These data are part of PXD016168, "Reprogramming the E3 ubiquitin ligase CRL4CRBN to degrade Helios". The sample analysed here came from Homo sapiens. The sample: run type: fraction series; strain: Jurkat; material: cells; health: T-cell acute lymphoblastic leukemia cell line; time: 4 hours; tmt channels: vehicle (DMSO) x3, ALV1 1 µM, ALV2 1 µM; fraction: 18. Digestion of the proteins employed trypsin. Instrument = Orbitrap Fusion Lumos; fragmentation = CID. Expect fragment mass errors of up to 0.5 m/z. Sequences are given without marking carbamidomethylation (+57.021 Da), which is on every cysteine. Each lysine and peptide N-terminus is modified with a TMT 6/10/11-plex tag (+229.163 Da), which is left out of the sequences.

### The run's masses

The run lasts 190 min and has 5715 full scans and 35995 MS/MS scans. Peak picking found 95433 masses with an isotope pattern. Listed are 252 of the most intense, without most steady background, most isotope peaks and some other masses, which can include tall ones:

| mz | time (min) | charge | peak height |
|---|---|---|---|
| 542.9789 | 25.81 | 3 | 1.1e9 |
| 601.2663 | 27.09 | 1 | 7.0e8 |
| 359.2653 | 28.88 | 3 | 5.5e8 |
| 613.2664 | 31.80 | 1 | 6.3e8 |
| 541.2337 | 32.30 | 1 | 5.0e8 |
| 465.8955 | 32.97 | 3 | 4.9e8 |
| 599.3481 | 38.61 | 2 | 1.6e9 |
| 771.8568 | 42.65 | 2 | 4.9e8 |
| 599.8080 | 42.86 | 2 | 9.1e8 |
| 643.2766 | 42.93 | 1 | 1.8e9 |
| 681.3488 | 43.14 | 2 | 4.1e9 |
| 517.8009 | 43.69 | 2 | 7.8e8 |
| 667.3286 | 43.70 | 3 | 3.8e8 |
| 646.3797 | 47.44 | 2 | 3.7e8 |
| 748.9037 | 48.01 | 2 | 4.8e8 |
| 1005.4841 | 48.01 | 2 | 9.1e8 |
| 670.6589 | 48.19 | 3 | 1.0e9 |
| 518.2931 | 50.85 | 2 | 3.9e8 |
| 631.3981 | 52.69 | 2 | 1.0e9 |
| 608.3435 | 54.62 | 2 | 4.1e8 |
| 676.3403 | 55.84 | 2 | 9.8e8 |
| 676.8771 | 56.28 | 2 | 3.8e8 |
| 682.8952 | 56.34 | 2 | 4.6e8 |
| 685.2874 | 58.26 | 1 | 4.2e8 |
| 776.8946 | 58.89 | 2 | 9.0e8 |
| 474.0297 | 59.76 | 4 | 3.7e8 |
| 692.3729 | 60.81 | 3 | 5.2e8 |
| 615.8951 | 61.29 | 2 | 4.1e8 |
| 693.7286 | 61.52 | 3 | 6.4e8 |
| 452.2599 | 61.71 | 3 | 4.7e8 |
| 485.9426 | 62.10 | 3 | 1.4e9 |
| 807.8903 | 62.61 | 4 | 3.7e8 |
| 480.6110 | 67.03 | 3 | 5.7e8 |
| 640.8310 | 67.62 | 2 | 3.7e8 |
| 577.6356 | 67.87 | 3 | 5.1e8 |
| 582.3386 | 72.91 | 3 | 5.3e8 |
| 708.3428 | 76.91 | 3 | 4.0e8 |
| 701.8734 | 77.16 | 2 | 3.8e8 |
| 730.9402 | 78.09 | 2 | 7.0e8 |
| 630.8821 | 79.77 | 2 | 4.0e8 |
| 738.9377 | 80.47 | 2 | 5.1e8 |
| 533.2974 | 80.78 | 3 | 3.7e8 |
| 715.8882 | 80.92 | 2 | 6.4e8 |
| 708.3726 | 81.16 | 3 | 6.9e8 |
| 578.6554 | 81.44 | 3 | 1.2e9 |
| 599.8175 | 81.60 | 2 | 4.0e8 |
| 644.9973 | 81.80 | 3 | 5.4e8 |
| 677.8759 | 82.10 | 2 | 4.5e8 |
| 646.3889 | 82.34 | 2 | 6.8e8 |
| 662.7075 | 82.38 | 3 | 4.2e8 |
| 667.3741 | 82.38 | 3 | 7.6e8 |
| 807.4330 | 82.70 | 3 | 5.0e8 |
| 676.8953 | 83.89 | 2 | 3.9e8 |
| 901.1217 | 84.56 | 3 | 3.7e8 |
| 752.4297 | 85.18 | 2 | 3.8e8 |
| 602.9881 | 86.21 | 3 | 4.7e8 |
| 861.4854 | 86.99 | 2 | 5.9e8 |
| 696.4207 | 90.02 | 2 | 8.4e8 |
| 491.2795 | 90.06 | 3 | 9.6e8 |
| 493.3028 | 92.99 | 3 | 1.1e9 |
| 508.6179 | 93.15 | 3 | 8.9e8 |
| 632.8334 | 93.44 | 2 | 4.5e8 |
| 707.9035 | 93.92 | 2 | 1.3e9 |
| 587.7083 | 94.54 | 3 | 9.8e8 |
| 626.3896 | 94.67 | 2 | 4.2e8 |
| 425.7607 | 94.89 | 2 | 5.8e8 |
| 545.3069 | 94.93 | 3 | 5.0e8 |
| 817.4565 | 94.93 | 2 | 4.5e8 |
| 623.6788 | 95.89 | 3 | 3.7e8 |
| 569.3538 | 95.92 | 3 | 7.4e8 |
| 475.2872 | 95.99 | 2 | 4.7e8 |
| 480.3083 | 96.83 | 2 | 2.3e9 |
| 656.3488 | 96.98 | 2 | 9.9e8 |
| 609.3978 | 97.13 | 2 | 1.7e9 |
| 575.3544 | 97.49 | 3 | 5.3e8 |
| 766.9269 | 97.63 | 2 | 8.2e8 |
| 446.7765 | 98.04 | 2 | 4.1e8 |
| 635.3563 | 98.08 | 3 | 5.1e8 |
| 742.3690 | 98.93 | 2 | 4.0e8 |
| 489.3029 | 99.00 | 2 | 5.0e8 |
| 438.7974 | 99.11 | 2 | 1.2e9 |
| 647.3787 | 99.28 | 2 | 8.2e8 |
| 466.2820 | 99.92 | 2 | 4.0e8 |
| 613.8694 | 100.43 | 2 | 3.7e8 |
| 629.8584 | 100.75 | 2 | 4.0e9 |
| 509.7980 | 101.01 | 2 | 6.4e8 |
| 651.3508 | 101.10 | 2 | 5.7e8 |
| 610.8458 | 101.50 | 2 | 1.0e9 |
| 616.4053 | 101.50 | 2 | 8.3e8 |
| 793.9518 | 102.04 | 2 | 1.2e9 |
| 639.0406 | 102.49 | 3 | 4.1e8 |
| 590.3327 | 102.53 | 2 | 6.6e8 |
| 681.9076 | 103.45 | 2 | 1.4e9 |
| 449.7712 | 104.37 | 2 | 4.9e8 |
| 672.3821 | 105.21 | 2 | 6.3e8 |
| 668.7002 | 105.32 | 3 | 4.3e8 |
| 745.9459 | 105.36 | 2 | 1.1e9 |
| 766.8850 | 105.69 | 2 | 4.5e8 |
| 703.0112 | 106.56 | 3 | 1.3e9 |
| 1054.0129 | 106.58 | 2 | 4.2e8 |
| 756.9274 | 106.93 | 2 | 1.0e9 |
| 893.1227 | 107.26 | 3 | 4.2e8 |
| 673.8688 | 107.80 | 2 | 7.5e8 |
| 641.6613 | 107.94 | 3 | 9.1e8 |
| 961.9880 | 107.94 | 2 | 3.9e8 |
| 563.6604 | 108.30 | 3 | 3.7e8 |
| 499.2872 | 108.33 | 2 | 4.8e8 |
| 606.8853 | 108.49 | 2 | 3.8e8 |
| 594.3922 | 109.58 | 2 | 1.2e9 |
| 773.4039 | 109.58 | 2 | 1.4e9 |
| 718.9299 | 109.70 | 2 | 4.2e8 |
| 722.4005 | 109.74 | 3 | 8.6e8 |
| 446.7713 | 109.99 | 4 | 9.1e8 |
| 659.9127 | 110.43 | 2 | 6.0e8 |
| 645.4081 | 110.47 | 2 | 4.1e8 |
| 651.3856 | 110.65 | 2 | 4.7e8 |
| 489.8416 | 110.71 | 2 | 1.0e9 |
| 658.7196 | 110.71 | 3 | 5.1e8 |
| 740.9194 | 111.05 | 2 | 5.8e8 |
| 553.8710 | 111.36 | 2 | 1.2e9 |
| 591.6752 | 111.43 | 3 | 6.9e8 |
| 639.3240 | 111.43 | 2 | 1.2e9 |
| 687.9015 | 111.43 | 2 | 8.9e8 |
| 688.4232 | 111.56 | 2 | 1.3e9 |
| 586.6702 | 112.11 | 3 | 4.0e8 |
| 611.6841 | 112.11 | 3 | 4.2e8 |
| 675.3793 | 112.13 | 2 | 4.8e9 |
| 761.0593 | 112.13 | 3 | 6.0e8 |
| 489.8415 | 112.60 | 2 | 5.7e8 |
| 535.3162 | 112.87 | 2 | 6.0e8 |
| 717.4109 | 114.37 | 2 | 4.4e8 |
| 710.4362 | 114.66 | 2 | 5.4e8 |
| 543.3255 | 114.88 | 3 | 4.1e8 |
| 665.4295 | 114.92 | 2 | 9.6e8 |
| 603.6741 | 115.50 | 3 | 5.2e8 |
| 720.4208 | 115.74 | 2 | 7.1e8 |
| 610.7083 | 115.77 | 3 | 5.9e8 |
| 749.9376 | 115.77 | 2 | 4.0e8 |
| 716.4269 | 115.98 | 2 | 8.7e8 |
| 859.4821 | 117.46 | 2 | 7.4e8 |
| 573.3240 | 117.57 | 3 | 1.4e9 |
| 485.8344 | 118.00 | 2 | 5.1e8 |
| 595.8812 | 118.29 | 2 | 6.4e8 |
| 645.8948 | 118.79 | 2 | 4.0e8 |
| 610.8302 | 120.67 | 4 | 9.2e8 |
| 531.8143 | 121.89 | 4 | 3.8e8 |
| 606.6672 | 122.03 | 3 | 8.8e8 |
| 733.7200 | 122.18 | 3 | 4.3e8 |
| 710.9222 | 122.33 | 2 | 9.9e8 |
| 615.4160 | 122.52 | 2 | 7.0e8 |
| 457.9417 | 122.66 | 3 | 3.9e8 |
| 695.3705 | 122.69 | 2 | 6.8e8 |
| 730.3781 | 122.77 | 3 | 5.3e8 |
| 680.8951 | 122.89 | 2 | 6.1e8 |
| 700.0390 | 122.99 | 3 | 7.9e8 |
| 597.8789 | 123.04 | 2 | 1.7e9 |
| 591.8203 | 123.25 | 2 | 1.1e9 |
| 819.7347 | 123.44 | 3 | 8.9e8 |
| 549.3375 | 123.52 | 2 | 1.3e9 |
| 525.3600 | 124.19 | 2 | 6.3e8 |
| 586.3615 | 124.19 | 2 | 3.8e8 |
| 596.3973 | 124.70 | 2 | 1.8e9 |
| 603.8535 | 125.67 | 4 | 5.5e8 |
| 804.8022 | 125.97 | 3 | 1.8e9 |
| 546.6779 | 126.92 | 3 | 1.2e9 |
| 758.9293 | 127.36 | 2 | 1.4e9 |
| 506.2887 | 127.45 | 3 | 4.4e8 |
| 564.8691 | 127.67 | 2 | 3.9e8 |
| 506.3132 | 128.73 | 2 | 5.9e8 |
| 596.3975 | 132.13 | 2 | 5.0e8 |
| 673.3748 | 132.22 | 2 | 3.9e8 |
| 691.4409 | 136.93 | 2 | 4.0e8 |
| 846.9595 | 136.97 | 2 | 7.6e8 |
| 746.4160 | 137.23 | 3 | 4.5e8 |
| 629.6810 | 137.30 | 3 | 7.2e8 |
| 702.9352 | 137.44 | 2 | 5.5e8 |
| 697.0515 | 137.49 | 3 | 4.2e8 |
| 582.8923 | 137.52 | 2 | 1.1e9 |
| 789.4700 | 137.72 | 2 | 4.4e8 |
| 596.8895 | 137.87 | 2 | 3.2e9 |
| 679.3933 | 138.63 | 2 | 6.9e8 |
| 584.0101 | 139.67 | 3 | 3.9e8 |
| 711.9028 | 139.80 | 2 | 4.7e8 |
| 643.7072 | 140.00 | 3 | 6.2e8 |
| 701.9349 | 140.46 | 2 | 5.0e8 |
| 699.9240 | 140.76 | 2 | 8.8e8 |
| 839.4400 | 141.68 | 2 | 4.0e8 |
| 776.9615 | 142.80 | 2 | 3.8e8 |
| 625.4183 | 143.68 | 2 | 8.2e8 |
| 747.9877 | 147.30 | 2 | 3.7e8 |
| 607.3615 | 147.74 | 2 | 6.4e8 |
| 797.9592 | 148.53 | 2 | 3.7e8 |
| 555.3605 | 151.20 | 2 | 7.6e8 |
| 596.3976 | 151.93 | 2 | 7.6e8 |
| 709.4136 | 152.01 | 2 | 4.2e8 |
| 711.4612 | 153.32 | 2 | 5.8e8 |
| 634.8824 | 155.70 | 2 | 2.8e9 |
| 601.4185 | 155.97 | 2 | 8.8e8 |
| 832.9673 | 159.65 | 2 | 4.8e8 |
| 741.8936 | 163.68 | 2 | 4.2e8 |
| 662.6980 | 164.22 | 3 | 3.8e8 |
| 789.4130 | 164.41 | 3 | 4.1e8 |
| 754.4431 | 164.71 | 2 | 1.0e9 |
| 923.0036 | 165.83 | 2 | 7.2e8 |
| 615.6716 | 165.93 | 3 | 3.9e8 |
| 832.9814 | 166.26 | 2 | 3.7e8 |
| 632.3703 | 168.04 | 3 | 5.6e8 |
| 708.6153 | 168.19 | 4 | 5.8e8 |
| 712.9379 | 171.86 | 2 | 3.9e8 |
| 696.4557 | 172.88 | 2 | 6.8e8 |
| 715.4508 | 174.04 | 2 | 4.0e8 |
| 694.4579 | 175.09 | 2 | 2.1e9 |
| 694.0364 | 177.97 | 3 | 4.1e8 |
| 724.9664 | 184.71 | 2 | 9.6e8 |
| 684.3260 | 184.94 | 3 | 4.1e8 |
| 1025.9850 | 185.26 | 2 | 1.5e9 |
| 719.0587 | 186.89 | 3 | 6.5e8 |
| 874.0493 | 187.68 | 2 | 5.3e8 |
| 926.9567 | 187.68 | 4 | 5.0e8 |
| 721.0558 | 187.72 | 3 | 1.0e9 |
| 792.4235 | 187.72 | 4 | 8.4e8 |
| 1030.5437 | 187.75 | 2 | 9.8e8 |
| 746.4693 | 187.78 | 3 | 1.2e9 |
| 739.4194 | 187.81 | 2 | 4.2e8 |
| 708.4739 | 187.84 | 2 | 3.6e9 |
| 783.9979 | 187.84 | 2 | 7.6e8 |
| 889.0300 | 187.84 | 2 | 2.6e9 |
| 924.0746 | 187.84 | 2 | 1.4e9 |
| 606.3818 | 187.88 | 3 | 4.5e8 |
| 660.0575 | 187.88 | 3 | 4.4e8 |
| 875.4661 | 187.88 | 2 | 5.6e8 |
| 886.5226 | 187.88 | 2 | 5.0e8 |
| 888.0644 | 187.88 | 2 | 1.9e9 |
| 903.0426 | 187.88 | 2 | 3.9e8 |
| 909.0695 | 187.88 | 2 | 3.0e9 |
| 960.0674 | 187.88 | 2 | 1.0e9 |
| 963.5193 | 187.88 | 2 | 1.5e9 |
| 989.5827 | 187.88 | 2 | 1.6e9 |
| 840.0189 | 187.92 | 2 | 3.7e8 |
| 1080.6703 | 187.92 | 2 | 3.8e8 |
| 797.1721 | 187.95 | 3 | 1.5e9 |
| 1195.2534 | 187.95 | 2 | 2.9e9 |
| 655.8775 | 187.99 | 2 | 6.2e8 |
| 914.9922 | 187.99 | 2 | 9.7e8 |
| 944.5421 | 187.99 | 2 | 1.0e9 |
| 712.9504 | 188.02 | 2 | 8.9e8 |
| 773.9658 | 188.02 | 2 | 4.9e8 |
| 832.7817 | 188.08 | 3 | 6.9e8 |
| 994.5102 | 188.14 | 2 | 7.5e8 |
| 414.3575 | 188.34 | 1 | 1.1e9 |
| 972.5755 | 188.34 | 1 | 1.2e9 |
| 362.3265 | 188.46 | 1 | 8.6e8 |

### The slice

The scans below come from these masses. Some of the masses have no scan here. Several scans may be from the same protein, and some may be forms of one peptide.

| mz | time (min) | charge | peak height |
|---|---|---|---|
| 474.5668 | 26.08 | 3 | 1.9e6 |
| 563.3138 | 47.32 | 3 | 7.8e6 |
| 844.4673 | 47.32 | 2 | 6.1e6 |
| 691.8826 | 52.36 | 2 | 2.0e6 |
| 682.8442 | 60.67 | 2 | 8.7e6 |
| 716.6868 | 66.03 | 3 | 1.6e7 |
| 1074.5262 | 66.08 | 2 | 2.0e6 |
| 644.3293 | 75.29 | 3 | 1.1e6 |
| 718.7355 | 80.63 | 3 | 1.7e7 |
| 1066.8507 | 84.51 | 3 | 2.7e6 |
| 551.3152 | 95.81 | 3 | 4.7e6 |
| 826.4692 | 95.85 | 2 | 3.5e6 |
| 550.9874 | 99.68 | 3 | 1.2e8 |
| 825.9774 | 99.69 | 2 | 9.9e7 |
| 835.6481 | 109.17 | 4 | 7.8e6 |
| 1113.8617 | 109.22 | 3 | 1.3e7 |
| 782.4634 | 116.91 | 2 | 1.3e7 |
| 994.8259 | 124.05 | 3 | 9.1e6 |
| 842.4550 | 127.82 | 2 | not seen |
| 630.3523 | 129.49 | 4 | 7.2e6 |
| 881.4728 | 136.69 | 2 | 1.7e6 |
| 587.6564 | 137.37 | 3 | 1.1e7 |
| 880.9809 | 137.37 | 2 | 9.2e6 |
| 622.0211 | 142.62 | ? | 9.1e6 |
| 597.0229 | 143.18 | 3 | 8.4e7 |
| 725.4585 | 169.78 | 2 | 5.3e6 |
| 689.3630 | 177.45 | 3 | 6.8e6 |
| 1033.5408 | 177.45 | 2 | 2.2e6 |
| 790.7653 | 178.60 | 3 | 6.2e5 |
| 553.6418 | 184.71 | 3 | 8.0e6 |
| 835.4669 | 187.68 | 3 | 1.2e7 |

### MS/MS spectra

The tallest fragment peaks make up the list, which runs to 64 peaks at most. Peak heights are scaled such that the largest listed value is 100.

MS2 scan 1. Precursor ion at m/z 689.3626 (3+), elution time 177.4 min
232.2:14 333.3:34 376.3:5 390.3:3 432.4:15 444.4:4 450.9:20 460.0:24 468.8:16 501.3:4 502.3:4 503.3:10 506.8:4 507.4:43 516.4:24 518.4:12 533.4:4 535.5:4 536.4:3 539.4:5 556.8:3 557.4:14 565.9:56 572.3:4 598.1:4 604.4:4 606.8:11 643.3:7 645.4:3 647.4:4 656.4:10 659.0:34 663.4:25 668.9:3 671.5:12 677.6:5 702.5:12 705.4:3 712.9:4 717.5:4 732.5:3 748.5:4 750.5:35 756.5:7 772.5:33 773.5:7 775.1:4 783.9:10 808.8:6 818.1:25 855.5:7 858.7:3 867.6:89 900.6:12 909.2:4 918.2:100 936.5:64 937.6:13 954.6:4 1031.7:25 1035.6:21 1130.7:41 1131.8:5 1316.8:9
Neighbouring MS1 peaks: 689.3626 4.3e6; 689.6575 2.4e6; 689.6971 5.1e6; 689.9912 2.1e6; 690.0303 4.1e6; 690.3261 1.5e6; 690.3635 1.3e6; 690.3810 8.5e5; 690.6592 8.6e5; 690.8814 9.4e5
Candidate peptides:
- TILCNSLVWSCAVTGR (confident)
Fragment ions:
* 232.2 = y2
* 333.3 = y3
* 432.4 = y4
* 503.3 = y5
* 663.4 = y6
* 750.5 = y7
* 936.5 = y8
* 468.8 = y8^2
* 1035.6 = y9
* 518.4 = y9^2
* 444.4 = b2
* 557.4 = b3
* 717.5 = b4
* 1031.7 = b7
* 516.4 = b7^2
* 1130.7 = b8
* 565.9 = b8^2
* 1316.8 = b9
* 659.0 = b9^2
* 702.5 = b10^2
* 818.1 = b12^2
* 867.6 = b13^2
* 918.2 = b14^2
* 645.4 = y6-H2O
* 732.5 = y7-H2O
* 539.4 = b3-H2O
* 900.6 = b6-H2O
* 858.7 = b13-H2O^2
* 909.2 = b14-H2O^2
* 460.0 = y8-H2O^2 or b6^2
* 937.6 = y8+i
* 1131.8 = b8+i

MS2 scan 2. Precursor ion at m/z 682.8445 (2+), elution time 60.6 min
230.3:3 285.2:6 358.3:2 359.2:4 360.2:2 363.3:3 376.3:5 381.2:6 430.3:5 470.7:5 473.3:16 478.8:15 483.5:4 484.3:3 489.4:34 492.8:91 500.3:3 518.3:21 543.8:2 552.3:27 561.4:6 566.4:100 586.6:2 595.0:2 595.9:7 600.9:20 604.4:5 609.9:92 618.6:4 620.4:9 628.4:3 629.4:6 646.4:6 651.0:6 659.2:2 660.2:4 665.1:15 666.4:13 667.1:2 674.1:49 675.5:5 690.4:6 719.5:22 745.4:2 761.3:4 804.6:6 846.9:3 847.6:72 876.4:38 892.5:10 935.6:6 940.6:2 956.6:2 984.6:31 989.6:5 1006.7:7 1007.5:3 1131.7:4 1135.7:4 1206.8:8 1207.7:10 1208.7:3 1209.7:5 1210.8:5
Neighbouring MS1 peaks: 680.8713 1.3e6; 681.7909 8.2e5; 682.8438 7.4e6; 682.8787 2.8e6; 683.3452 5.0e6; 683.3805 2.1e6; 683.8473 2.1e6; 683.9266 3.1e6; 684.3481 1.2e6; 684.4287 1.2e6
Candidate peptides:
- QDFVQHFSQ (confident)
Fragment ions:
* 381.2 = y3
* 518.3 = y4
* 646.4 = y5
* 745.4 = y6
* 892.5 = y7
* 358.3 = b1
* 473.3 = b2
* 620.4 = b3
* 719.5 = b4
* 847.6 = b5
* 984.6 = b6
* 492.8 = b6^2
* 1131.7 = b7
* 566.4 = b7^2
* 609.9 = b8^2
* 363.3 = y3-H2O
* 500.3 = y4-H2O
* 628.4 = y5-H2O
* 629.4 = y5-NH3
* 989.6 = y8-H2O
* 600.9 = b8-H2O^2
* 956.6 = a6
* 674.1 = precursor-H2O^2

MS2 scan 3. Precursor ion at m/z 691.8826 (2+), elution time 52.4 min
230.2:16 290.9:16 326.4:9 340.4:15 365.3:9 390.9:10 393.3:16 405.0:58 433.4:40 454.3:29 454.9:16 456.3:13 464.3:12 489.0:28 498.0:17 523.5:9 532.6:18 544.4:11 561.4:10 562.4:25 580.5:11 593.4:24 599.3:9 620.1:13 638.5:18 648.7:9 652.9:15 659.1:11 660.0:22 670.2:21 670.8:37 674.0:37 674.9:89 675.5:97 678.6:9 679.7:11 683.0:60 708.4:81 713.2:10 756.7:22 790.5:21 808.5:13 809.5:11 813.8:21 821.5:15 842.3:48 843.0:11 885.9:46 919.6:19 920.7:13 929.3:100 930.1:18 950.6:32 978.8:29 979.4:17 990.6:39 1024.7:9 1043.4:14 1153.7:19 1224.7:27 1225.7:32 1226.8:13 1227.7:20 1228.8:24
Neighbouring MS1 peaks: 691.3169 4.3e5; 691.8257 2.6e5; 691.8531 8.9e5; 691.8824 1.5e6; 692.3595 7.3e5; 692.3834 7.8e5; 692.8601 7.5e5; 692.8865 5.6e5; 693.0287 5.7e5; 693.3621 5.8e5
Candidate peptides:
- YAEDIEGK (confident)
Fragment ions:
* 433.4 = y2
* 562.4 = y3
* 675.5 = y4
* 790.5 = y5
* 919.6 = y6
* 990.6 = y7
* 393.3 = b1
* 464.3 = b2
* 593.4 = b3
* 708.4 = b4
* 821.5 = b5
* 950.6 = b6
* 544.4 = y3-H2O
* 365.3 = a1
* 683.0 = precursor-H2O^2
* 920.7 = y6+i

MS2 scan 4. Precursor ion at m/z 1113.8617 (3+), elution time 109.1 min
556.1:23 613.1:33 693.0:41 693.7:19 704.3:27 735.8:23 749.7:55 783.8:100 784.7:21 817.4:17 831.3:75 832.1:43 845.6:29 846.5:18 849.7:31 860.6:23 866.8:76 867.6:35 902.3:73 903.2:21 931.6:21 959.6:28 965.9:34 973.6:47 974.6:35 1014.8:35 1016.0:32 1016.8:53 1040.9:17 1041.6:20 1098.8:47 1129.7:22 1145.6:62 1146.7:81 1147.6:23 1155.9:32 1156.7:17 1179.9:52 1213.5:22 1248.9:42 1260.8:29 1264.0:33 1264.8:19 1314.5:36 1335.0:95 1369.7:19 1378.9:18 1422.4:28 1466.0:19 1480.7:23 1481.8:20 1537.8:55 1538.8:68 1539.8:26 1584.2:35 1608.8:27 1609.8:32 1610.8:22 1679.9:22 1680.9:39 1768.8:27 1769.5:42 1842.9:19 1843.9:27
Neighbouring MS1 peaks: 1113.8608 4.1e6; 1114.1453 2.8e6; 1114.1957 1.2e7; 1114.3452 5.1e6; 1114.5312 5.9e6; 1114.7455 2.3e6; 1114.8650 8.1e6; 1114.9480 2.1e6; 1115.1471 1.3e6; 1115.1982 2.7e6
Candidate peptides:
- SGAGVCVLHNCIYAAGGYDGQDQLNSVER (confident)
Fragment ions:
* 845.6 = y7
* 1145.6 = y10
* 1260.8 = y11
* 1480.7 = y13
* 1537.8 = y14
* 1608.8 = y15
* 1679.9 = y16
* 1842.9 = y17
* 965.9 = y26^3
* 860.6 = b7
* 973.6 = b8
* 556.1 = b9^2
* 613.1 = b10^2
* 693.0 = b11^2
* 749.7 = b12^2
* 831.3 = b13^2
* 866.8 = b14^2
* 902.3 = b15^2
* 1040.9 = b18^2
* 846.5 = y7+i
* 974.6 = b8+i
* 1481.8 = y13+i
* 1609.8 = y15+i

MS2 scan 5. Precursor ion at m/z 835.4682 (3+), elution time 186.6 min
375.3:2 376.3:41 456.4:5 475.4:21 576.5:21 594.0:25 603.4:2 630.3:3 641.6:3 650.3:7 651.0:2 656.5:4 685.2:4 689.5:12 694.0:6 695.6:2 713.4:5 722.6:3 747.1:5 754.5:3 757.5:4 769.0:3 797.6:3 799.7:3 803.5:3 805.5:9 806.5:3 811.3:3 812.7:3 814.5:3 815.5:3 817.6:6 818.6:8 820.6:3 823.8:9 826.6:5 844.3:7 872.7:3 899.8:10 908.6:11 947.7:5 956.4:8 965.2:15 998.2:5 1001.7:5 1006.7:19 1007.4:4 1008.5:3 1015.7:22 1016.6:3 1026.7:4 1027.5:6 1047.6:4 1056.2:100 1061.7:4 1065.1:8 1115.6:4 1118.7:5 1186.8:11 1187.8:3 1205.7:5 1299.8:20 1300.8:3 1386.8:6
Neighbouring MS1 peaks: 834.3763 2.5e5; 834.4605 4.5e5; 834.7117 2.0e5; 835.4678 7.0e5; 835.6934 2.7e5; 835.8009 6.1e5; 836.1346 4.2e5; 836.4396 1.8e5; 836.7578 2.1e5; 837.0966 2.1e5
Candidate peptides:
- LISLTDENALSGNEELTVK (confident)
Fragment ions:
* 376.3 = y1
* 475.4 = y2
* 576.5 = y3
* 689.5 = y4
* 818.6 = y5
* 947.7 = y6
* 1061.7 = y7
* 1118.7 = y8
* 1205.7 = y9
* 603.4 = y9^2
* 695.6 = y11^2
* 456.4 = b2
* 656.5 = b4
* 757.5 = b5
* 872.7 = b6
* 1001.7 = b7
* 1115.6 = b8
* 1186.8 = b9
* 594.0 = b9^2
* 1299.8 = b10
* 1386.8 = b11
* 694.0 = b11^2
* 722.6 = b12^2
* 908.6 = b15^2
* 965.2 = b16^2
* 1015.7 = b17^2
* 1065.1 = b18^2
* 956.4 = b16-H2O^2
* 1006.7 = b17-H2O^2
* 1056.2 = b18-H2O^2
* 1187.8 = b9+i

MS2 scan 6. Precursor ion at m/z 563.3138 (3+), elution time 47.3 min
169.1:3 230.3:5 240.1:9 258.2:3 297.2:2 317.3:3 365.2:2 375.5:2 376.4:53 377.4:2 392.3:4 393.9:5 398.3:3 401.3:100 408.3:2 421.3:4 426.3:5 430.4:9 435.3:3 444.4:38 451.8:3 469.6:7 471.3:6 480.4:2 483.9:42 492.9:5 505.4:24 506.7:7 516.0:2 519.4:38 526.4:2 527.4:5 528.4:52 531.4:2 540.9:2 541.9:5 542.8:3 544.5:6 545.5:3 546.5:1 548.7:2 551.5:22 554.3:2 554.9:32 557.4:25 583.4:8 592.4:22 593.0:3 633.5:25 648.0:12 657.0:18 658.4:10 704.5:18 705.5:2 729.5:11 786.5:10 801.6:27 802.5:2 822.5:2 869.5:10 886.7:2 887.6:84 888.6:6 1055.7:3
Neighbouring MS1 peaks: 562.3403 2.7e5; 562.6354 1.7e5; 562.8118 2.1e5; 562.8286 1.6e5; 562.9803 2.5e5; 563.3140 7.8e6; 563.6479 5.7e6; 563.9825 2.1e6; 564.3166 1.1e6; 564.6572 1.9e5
Candidate peptides:
- EGLEAGTPAAGEK (confident)
Fragment ions:
* 376.4 = y1
* 505.4 = y2
* 633.5 = y4
* 317.3 = y4^2
* 704.5 = y5
* 801.6 = y6
* 401.3 = y6^2
* 451.8 = y7^2
* 516.0 = y9^2
* 658.4 = b4
* 729.5 = b5
* 786.5 = b6
* 393.9 = b6^2
* 887.6 = b7
* 444.4 = b7^2
* 492.9 = b8^2
* 1055.7 = b9
* 528.4 = b9^2
* 592.4 = b11^2
* 544.5 = y3-H2O
* 392.3 = y6-H2O^2
* 398.3 = b2-H2O
* 869.5 = b7-H2O
* 435.3 = b7-H2O^2
* 483.9 = b8-H2O^2
* 519.4 = b9-H2O^2
* 554.9 = b10-H2O^2
* 583.4 = b11-H2O^2
* 648.0 = b12-H2O^2
* 557.4 = precursor-H2O^3
* 377.4 = y1+i
* 705.5 = y5+i
* 802.5 = y6+i
* 888.6 = b7+i

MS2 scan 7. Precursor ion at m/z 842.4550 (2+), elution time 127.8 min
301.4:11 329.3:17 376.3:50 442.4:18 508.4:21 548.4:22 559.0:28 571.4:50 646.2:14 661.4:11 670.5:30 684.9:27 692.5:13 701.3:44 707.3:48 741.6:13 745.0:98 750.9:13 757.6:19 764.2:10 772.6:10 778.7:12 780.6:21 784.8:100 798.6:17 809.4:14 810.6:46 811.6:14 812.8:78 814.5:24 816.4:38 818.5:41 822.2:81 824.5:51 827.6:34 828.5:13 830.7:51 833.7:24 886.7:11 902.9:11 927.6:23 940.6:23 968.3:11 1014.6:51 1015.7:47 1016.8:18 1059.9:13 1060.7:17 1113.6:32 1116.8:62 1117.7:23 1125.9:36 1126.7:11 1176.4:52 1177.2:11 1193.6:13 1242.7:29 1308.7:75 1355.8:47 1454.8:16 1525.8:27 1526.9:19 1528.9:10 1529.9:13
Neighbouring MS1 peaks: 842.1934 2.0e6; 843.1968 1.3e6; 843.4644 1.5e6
Candidate peptides:
- VLEVSFCEDK (confident)
Fragment ions:
* 376.3 = y1
* 780.6 = y4
* 927.6 = y5
* 1014.6 = y6
* 1113.6 = y7
* 1242.7 = y8
* 1355.8 = y9
* 329.3 = b1
* 442.4 = b2
* 571.4 = b3
* 670.5 = b4
* 757.6 = b5
* 1193.6 = b8
* 1308.7 = b9
* 886.7 = b6-H2O
* 301.4 = a1
* 833.7 = precursor-H2O^2

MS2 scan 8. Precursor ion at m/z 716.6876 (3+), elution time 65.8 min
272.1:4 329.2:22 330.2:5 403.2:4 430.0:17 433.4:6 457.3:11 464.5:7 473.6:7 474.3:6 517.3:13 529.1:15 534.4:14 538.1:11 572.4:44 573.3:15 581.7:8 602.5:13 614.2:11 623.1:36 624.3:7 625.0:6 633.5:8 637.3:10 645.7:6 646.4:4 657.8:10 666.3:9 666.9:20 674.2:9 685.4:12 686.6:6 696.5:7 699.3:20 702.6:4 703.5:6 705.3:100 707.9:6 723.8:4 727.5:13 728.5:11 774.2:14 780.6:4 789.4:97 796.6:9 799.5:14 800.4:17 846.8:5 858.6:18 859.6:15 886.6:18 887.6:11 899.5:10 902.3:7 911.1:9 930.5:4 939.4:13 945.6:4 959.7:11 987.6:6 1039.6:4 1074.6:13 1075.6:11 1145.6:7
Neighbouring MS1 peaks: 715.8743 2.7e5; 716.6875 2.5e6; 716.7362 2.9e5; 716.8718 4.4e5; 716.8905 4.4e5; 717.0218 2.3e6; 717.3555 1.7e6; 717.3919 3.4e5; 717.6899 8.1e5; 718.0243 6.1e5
Candidate peptides:
- TGEPLMSESTSNIDQGPR (confident)
Fragment ions:
* 272.1 = y2
* 329.2 = y3
* 457.3 = y4
* 572.4 = y5
* 685.4 = y6
* 799.5 = y7
* 886.6 = y8
* 987.6 = y9
* 538.1 = y10^2
* 602.5 = y11^2
* 517.3 = b3
* 727.5 = b5
* 858.6 = b6
* 430.0 = b6^2
* 945.6 = b7
* 581.7 = b9^2
* 623.1 = b10-H2O^2
* 1074.6 = y10 or b8
* 573.3 = y5+i
* 686.6 = y6+i
* 887.6 = y8+i

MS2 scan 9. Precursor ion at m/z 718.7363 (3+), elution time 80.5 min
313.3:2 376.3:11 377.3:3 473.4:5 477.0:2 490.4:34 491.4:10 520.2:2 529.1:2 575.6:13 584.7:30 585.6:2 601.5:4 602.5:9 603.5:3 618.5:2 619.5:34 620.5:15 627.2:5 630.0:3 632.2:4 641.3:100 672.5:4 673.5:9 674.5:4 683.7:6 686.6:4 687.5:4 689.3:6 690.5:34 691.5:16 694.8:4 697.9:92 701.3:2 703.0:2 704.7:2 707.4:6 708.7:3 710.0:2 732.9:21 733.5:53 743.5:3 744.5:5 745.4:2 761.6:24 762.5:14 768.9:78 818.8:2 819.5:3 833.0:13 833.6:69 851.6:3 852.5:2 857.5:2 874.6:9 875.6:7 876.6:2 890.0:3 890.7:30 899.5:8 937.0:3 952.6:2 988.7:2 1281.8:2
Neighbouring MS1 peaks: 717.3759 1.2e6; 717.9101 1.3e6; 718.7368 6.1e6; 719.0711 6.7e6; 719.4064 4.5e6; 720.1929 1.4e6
Candidate peptides:
- HNQELTSQLLAAENK (confident)
Fragment ions:
* 376.3 = y1
* 490.4 = y2
* 619.5 = y3
* 690.5 = y4
* 761.6 = y5
* 874.6 = y6
* 851.6 = b5
* 952.6 = b6
* 477.0 = b6^2
* 584.7 = b8^2
* 641.3 = b9^2
* 697.9 = b10^2
* 732.9 = b11^2
* 768.9 = b12^2
* 833.0 = b13^2
* 890.0 = b14^2
* 473.4 = y2-NH3
* 601.5 = y3-H2O
* 672.5 = y4-H2O
* 673.5 = y4-NH3
* 743.5 = y5-H2O
* 744.5 = y5-NH3
* 857.5 = y6-NH3
* 575.6 = b8-H2O^2
* 377.3 = y1+i
* 491.4 = y2+i
* 620.5 = y3+i
* 674.5 = y4-NH3+i
* 691.5 = y4+i
* 745.4 = y5-NH3+i
* 762.5 = y5+i
* 852.5 = b5+i

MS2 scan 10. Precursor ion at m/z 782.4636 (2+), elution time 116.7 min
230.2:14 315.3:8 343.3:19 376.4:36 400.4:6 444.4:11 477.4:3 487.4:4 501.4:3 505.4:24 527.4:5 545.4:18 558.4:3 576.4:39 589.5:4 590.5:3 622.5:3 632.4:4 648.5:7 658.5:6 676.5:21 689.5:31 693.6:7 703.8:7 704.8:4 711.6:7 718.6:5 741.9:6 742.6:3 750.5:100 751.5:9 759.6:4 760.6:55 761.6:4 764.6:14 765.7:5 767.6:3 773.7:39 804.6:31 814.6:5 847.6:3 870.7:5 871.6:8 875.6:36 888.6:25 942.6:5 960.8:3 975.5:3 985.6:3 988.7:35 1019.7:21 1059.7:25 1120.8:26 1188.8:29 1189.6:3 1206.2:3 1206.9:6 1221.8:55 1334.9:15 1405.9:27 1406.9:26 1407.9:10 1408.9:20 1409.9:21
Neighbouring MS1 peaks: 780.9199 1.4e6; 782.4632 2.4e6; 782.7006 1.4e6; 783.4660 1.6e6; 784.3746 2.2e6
Candidate peptides:
- LTTMQALAEK (confident)
Fragment ions:
* 376.4 = y1
* 505.4 = y2
* 576.4 = y3
* 689.5 = y4
* 760.6 = y5
* 888.6 = y6
* 1019.7 = y7
* 1120.8 = y8
* 1221.8 = y9
* 343.3 = b1
* 444.4 = b2
* 545.4 = b3
* 676.5 = b4
* 804.6 = b5
* 875.6 = b6
* 988.7 = b7
* 1059.7 = b8
* 1188.8 = b9
* 487.4 = y2-H2O
* 558.4 = y3-H2O
* 870.7 = y6-H2O
* 871.6 = y6-NH3
* 501.4 = y7-H2O^2
* 527.4 = b3-H2O
* 658.5 = b4-H2O
* 315.3 = a1
* 648.5 = a4
* 847.6 = a6
* 960.8 = a7
* 773.7 = precursor-H2O^2
* 761.6 = y5+i
* 1189.6 = b9+i

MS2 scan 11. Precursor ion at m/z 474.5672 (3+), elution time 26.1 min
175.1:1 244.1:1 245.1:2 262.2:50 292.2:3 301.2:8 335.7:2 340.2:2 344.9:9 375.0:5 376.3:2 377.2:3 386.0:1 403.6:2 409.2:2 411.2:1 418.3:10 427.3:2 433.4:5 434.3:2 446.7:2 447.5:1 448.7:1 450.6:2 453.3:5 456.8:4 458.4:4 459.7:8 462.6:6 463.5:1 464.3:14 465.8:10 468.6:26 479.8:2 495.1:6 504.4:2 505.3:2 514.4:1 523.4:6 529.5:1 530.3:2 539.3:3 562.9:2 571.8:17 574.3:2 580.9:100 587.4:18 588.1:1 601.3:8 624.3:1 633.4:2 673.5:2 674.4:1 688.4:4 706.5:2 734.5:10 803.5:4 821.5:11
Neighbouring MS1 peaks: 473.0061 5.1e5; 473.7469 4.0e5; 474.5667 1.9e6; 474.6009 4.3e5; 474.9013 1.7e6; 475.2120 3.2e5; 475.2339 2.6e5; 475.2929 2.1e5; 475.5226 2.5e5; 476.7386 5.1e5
Candidate peptides:
- DLEFSHSDSR (confident)
Fragment ions:
* 262.2 = y2
* 377.2 = y3
* 464.3 = y4
* 601.3 = y5
* 301.2 = y5^2
* 688.4 = y6
* 344.9 = y6^2
* 418.3 = y7^2
* 539.3 = y9^2
* 458.4 = b2
* 587.4 = b3
* 734.5 = b4
* 821.5 = b5
* 479.8 = b6^2
* 523.4 = b7^2
* 580.9 = b8^2
* 292.2 = y5-H2O^2
* 803.5 = b5-H2O
* 571.8 = b8-H2O^2
* 468.6 = precursor-H2O^3

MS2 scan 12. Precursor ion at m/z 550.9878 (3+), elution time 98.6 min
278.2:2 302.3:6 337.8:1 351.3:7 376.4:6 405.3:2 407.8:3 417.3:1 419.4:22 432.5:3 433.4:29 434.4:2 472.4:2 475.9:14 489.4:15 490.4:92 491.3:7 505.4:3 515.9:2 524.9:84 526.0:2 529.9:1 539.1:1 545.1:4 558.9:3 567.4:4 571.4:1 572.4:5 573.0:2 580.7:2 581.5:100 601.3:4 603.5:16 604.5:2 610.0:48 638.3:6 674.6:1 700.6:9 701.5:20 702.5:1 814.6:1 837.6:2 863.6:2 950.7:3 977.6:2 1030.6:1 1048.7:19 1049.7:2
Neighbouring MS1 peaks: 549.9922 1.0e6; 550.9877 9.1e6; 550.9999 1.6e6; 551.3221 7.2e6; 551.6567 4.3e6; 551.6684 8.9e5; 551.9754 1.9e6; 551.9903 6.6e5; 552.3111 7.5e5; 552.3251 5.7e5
Candidate peptides:
- EVLEYNAIGGK (confident)
Fragment ions:
* 376.4 = y1
* 433.4 = y2
* 490.4 = y3
* 603.5 = y4
* 302.3 = y4^2
* 674.6 = y5
* 700.6 = b4
* 863.6 = b5
* 432.5 = b5^2
* 977.6 = b6
* 489.4 = b6^2
* 1048.7 = b7
* 524.9 = b7^2
* 581.5 = b8^2
* 610.0 = b9^2
* 515.9 = b7-H2O^2
* 572.4 = b8-H2O^2
* 545.1 = precursor-H2O^3
* 434.4 = y2+i
* 491.3 = y3+i
* 604.5 = y4+i
* 1049.7 = b7+i

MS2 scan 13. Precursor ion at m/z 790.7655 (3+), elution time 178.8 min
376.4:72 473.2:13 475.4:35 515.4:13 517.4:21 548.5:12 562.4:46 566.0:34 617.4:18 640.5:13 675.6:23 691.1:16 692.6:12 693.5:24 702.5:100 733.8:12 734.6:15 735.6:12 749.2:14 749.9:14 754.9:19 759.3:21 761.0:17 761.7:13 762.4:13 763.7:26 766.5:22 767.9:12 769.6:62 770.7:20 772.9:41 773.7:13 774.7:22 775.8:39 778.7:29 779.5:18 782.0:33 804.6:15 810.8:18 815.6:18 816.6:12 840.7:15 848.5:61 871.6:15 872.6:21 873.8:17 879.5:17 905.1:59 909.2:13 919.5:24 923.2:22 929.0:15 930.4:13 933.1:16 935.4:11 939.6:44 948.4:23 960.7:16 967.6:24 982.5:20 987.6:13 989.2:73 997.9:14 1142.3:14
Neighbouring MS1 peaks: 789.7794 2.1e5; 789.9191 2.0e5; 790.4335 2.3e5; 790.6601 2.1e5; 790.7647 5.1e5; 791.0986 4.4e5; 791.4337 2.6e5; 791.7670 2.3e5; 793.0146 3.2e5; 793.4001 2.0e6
Candidate peptides:
- SVTPLLM[Oxidation]ACNAYELSVK (fairly confident)
Fragment ions:
* 376.4 = y1
* 475.4 = y2
* 562.4 = y3
* 675.6 = y4
* 804.6 = y5
* 967.6 = y6
* 692.6 = y10^2
* 517.4 = b3
* 840.7 = b6
* 987.6 = b7
* 702.5 = b11^2
* 848.5 = b13^2
* 905.1 = b14^2
* 939.6 = b15-H2O^2
* 989.2 = b16-H2O^2

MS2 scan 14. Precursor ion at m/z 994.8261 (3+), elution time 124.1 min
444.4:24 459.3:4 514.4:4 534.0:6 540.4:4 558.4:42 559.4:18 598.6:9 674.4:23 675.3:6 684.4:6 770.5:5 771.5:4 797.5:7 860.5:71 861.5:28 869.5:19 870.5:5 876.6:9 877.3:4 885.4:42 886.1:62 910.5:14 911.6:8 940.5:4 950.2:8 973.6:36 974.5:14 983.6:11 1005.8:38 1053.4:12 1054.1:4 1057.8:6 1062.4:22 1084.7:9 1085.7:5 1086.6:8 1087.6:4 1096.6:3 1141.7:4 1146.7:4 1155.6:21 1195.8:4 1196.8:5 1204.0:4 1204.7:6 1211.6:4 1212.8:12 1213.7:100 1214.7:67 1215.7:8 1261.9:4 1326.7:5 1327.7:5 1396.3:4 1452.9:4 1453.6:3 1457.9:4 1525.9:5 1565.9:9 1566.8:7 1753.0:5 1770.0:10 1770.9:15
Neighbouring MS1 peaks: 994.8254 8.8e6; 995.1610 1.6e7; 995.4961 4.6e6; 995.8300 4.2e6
Candidate peptides:
- QTVPDVNTEPSQNEQIIWDDPTAR (confident)
Fragment ions:
* 444.4 = y4
* 559.4 = y5
* 674.4 = y6
* 860.5 = y7
* 973.6 = y8
* 1086.6 = y9
* 1214.7 = y10
* 1457.9 = y12
* 1770.0 = y15
* 950.2 = y16^2
* 1057.8 = y18^2
* 459.3 = b2
* 558.4 = b3
* 770.5 = b5
* 869.5 = b6
* 983.6 = b7
* 1084.7 = b8
* 1213.7 = b9
* 1525.9 = b12
* 1005.8 = b16^2
* 1062.4 = b17^2
* 1212.8 = b19^2
* 1326.7 = y11-NH3
* 1753.0 = y15-NH3
* 540.4 = b3-H2O
* 1195.8 = b9-H2O
* 1053.4 = b17-H2O^2
* 1155.6 = b18^2 or y20-H2O^2
* 675.3 = y6+i
* 861.5 = y7+i
* 870.5 = b6+i
* 974.5 = y8+i
* 1085.7 = b8+i
* 1087.6 = y9+i
* 1215.7 = y10+i
* 1327.7 = y11-NH3+i

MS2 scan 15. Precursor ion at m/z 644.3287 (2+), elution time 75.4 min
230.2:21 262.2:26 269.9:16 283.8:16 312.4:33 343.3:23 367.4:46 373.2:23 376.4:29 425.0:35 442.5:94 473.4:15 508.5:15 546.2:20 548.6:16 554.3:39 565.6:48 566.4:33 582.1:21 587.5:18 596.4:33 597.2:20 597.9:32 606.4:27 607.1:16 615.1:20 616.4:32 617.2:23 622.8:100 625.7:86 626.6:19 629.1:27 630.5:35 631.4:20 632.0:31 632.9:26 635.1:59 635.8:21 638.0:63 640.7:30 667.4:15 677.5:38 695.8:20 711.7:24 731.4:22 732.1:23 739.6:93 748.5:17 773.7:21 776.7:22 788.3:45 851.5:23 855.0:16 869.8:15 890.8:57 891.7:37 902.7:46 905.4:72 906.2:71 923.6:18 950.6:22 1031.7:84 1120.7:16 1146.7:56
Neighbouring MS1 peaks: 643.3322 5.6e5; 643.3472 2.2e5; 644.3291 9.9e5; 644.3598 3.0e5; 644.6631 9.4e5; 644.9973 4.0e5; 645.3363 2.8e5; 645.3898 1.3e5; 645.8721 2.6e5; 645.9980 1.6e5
Candidate peptides: no peptide assigned

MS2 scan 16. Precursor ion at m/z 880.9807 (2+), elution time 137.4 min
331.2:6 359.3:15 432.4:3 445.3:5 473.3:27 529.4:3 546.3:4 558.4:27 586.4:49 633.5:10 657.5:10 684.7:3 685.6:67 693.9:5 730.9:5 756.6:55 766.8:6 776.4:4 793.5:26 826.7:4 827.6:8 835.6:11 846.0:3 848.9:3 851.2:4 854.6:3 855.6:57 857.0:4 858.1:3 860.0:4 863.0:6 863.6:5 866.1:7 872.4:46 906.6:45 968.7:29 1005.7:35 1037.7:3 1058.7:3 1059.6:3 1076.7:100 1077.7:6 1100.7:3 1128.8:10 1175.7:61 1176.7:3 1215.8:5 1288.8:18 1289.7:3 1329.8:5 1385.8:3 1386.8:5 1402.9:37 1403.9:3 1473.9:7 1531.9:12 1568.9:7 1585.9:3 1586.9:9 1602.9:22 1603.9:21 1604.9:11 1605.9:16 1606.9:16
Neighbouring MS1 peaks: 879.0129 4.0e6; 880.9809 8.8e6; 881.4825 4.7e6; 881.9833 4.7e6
Candidate peptides:
- ENLVAVLCSNGSIR (confident)
Fragment ions:
* 432.4 = y4
* 546.3 = y5
* 633.5 = y6
* 793.5 = y7
* 906.6 = y8
* 1005.7 = y9
* 1076.7 = y10
* 1175.7 = y11
* 1288.8 = y12
* 1402.9 = y13
* 359.3 = b1
* 473.3 = b2
* 586.4 = b3
* 685.6 = b4
* 756.6 = b5
* 855.6 = b6
* 968.7 = b7
* 1128.8 = b8
* 1215.8 = b9
* 1329.8 = b10
* 1386.8 = b11
* 1473.9 = b12
* 1586.9 = b13
* 529.4 = y5-NH3
* 776.4 = y7-NH3
* 1058.7 = y10-H2O
* 1385.8 = y13-NH3
* 1568.9 = b13-H2O
* 331.2 = a1
* 445.3 = a2
* 558.4 = a3
* 657.5 = a4
* 827.6 = a6
* 1100.7 = a8
* 872.4 = precursor-H2O^2
* 1077.7 = y10+i
* 1176.7 = y11+i
* 1289.7 = y12+i
* 1403.9 = y13+i

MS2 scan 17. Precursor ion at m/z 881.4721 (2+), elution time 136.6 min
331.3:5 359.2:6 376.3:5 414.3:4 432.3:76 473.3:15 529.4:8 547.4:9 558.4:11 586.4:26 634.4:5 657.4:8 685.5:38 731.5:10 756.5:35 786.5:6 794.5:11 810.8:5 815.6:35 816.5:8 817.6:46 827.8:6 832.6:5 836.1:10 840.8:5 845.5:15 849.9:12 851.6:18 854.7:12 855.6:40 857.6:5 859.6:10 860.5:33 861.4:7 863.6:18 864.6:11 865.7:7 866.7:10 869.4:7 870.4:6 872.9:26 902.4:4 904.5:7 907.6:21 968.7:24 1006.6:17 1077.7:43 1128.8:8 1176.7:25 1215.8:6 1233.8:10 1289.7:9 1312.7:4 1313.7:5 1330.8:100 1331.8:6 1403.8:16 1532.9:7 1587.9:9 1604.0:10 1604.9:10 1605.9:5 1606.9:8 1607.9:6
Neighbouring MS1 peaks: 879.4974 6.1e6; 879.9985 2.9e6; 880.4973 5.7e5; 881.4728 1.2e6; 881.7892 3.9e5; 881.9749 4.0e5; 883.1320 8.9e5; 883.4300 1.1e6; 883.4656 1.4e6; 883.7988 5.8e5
Compared with scan 16, the neutral mass is about 0.98 Da heavier. The peaks in common include that scan's b3, b4, b5, b6, b7, b8, b9 and y4.
Candidate peptides:
- ENLVAVLCSN[Deamidated]GSIR (confident)
Fragment ions:
* 432.3 = y4
* 547.4 = y5
* 634.4 = y6
* 794.5 = y7
* 907.6 = y8
* 1006.6 = y9
* 1077.7 = y10
* 1176.7 = y11
* 1289.7 = y12
* 1403.8 = y13
* 359.2 = b1
* 473.3 = b2
* 586.4 = b3
* 685.5 = b4
* 756.5 = b5
* 855.6 = b6
* 968.7 = b7
* 1128.8 = b8
* 1215.8 = b9
* 1330.8 = b10
* 1587.9 = b13
* 414.3 = y4-H2O
* 529.4 = y5-H2O
* 1312.7 = b10-H2O
* 1313.7 = b10-NH3
* 331.3 = a1
* 558.4 = a3
* 872.9 = precursor-H2O^2
* 1331.8 = b10+i

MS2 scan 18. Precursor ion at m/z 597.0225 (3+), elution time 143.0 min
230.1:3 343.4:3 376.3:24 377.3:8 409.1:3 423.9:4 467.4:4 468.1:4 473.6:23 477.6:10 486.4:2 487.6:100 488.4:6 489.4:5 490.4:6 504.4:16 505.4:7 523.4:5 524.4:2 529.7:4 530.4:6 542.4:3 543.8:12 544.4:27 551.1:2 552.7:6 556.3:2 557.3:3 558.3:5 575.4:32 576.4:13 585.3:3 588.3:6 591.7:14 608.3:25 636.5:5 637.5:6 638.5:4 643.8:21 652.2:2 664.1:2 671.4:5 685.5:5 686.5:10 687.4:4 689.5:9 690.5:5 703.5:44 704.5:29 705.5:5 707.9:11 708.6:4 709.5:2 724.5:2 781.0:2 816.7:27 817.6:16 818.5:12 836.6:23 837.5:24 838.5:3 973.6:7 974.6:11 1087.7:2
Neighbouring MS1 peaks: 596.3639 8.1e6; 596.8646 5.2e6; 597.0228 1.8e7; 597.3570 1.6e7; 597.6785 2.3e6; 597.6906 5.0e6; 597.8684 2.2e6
Candidate peptides:
- LQAFFHIQAQK (confident)
Fragment ions:
* 376.3 = y1
* 504.4 = y2
* 575.4 = y3
* 703.5 = y4
* 816.7 = y5
* 477.6 = y6^2
* 343.4 = b1
* 542.4 = b3
* 689.5 = b4
* 836.6 = b5
* 973.6 = b6
* 487.6 = b6^2
* 543.8 = b7^2
* 608.3 = b8^2
* 643.8 = b9^2
* 486.4 = y2-H2O
* 685.5 = y4-H2O
* 686.5 = y4-NH3
* 671.4 = b4-H2O
* 377.3 = y1+i
* 505.4 = y2+i
* 576.4 = y3+i
* 687.4 = y4-NH3+i
* 690.5 = b4+i
* 817.6 = y5+i

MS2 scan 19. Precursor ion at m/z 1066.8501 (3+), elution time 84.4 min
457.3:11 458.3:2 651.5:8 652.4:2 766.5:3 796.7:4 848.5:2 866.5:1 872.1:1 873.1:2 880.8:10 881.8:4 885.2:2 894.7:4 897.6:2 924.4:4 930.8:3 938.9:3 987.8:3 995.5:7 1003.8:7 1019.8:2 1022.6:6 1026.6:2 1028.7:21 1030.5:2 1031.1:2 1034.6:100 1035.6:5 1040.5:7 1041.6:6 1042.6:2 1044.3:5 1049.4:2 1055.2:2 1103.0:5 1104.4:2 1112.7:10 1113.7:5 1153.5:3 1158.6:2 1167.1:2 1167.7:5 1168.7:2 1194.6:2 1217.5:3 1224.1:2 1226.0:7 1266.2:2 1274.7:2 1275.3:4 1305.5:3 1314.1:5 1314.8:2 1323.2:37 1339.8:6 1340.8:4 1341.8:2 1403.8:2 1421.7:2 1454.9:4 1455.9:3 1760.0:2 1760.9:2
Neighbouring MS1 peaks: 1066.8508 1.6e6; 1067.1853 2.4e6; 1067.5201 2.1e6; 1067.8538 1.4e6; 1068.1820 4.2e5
Candidate peptides:
- SAS[Phospho]PTIEAQGTSPAHDNIAFQDSTSK (leaning)
- S[Phospho]ASPTIEAQGTSPAHDNIAFQDSTSK (doubtful)
The peaks do not settle the modification site.
Fragment ions (first sequence):
* 651.5 = y4
* 766.5 = y5
* 894.7 = y6
* 1112.7 = y8
* 1339.8 = y10
* 1454.9 = y11
* 796.7 = y12^2
* 1760.0 = y14
* 880.8 = y14^2
* 1167.1 = y20^2
* 866.5 = b6
* 995.5 = b7
* 1194.6 = b9
* 873.1 = b15^2
* 987.8 = b17^2
* 1044.3 = b18^2
* 457.3 = b3-H3PO4
* 848.5 = b6-H2O
* 897.6 = b7-H3PO4
* 1341.8 = b12-H3PO4
* 938.9 = b17-H3PO4^2
* 1030.5 = b19-H3PO4^2
* 1034.6 = precursor-H3PO4^3
* 458.3 = b3-H3PO4+i
* 1113.7 = y8+i
* 1340.8 = y10+i
* 1455.9 = y11+i
* 1760.9 = y14+i

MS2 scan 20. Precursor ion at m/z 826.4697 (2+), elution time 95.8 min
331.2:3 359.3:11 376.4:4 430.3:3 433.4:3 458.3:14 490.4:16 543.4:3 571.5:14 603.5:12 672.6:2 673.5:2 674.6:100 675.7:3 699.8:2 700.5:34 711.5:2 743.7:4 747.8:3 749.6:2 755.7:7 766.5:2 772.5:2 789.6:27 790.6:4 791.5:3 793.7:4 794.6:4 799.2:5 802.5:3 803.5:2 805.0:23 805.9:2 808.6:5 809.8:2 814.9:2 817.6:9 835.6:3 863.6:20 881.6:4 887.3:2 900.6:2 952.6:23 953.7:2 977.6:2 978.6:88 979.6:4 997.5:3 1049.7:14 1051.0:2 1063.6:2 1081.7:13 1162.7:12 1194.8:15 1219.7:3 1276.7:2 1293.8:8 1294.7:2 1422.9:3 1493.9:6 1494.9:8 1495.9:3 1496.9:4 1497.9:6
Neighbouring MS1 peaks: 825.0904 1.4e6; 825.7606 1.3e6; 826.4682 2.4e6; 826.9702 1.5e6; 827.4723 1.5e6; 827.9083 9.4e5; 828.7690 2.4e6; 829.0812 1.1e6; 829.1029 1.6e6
Relative to scan 12, this peptide measures about 0.98 Da heavier. Recurring here: that scan's b4, b5, y1, y2, y3, y4 and y5.
Candidate peptides:
- EVLEYN[Deamidated]AIGGK (confident)
Fragment ions:
* 376.4 = y1
* 433.4 = y2
* 490.4 = y3
* 603.5 = y4
* 674.6 = y5
* 789.6 = y6
* 952.6 = y7
* 1081.7 = y8
* 1194.8 = y9
* 1293.8 = y10
* 359.3 = b1
* 458.3 = b2
* 571.5 = b3
* 700.5 = b4
* 863.6 = b5
* 978.6 = b6
* 1049.7 = b7
* 1162.7 = b8
* 1219.7 = b9
* 772.5 = y6-NH3
* 1063.6 = y8-H2O
* 331.2 = a1
* 430.3 = a2
* 543.4 = a3
* 672.6 = a4
* 835.6 = a5
* 817.6 = precursor-H2O^2
* 675.7 = y5+i
* 790.6 = y6+i
* 953.7 = y7+i
* 979.6 = b6+i
* 1294.7 = y10+i

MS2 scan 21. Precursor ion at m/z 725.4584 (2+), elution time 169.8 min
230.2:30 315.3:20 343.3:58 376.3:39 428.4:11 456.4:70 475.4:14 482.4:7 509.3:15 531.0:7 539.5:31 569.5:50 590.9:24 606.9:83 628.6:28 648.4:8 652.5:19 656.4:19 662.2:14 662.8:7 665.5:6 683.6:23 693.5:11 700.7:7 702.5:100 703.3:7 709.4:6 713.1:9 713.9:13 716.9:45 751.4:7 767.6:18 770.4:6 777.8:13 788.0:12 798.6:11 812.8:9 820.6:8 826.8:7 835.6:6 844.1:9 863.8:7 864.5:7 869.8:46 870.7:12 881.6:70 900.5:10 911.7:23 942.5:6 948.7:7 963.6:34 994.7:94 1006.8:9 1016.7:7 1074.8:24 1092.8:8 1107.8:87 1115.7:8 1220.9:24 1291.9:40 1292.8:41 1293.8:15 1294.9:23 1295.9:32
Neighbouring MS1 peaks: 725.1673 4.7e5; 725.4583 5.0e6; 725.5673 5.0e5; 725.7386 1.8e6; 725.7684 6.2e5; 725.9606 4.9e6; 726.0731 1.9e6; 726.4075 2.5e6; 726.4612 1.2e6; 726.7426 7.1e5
Candidate peptides:
- LIINS[Formyl]LYK (fairly confident)
Fragment ions:
* 376.3 = y1
* 539.5 = y2
* 652.5 = y3
* 767.6 = y4
* 881.6 = y5
* 994.7 = y6
* 1107.8 = y7
* 343.3 = b1
* 456.4 = b2
* 569.5 = b3
* 683.6 = b4
* 798.6 = b5
* 911.7 = b6
* 1074.8 = b7
* 864.5 = y5-NH3
* 665.5 = b4-H2O
* 315.3 = a1
* 428.4 = a2
* 716.9 = precursor-H2O^2

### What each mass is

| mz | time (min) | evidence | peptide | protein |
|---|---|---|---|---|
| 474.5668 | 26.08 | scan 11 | DLEFSHSDSR | SUGP2 |
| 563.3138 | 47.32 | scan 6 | EGLEAGTPAAGEK | MED24 |
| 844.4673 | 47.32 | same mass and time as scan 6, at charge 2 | EGLEAGTPAAGEK | MED24 |
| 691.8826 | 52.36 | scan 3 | YAEDIEGK | CHD9 |
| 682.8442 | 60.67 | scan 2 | QDFVQHFSQ | FDPS |
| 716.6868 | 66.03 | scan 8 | TGEPLMSESTSNIDQGPR | BAZ1A |
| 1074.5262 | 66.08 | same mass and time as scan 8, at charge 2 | TGEPLMSESTSNIDQGPR | BAZ1A |
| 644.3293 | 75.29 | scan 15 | unlabelled | - |
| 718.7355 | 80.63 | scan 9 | HNQELTSQLLAAENK | CEP57 |
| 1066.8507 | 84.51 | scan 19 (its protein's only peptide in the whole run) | SAS[Phospho]PTIEAQGTSPAHDNIAFQDSTSK (site uncertain) | IRAG2 (rests on one peptide) |
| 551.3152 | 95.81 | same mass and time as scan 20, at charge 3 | EVLEYN[Deamidated]AIGGK | FDPS |
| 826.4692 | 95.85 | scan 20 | EVLEYN[Deamidated]AIGGK | FDPS |
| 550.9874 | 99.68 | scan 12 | EVLEYNAIGGK | FDPS |
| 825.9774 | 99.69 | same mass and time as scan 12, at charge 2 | EVLEYNAIGGK | FDPS |
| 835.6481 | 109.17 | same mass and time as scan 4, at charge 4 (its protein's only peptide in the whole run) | SGAGVCVLHNCIYAAGGYDGQDQLNSVER | KEAP1 (rests on one peptide) |
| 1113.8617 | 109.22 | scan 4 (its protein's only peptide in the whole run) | SGAGVCVLHNCIYAAGGYDGQDQLNSVER | KEAP1 (rests on one peptide) |
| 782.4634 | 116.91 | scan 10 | LTTMQALAEK | CEP57 |
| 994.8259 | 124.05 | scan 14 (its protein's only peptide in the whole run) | QTVPDVNTEPSQNEQIIWDDPTAR | TOPBP1 (rests on one peptide) |
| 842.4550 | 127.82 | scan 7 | VLEVSFCEDK | CHD9 |
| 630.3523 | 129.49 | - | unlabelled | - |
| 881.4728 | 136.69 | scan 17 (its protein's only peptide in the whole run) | ENLVAVLCSN[Deamidated]GSIR | WDR89 (rests on one peptide) |
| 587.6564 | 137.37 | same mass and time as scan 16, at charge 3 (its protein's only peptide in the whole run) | ENLVAVLCSNGSIR | WDR89 (rests on one peptide) |
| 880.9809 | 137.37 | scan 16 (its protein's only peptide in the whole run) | ENLVAVLCSNGSIR | WDR89 (rests on one peptide) |
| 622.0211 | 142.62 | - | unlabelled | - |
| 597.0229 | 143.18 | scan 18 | LQAFFHIQAQK | BAZ1A |
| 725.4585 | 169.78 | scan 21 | LIINS[Formyl]LYK | HSP90B1 |
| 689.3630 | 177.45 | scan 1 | TILCNSLVWSCAVTGR | BAZ1A |
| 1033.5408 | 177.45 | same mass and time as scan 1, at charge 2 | TILCNSLVWSCAVTGR | BAZ1A |
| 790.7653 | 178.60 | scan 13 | SVTPLLM[Oxidation]ACNAYELSVK | SUGP2 |
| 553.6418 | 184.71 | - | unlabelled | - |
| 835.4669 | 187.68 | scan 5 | LISLTDENALSGNEELTVK | HSP90B1 |

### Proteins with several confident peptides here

- Scans 1, 8 and 18: 3 peptides of Bromodomain adjacent to zinc finger domain protein 1A (BAZ1A, Q9NRL2). These scans cover residues 44-59, 859-876 and 1522-1532 of its 1556 residues.
- Scans 2, 12 and 20: 2 peptides of Farnesyl pyrophosphate synthase (FDPS, P14324). These scans cover residues 81-89 and 113-123 of its 419 residues.
- Scans 3 and 7: 2 peptides of Chromodomain-helicase-DNA-binding protein 9 (CHD9, Q3L8U1). These scans cover residues 645-652 and 778-787 of its 2897 residues.
- Scans 5 and 21: 2 peptides of Endoplasmin (HSP90B1, P14625). These scans cover residues 88-95 and 117-135 of its 803 residues.
- Scans 9 and 10: 2 peptides of Centrosomal protein of 57 kDa (CEP57, Q86XR8). These scans cover residues 125-139 and 199-208 of its 500 residues.
- Scans 11 and 13: 2 peptides of SURP and G-patch domain-containing protein 2 (SUGP2, Q8IX01). These scans cover residues 110-119 and 439-455 of its 1082 residues.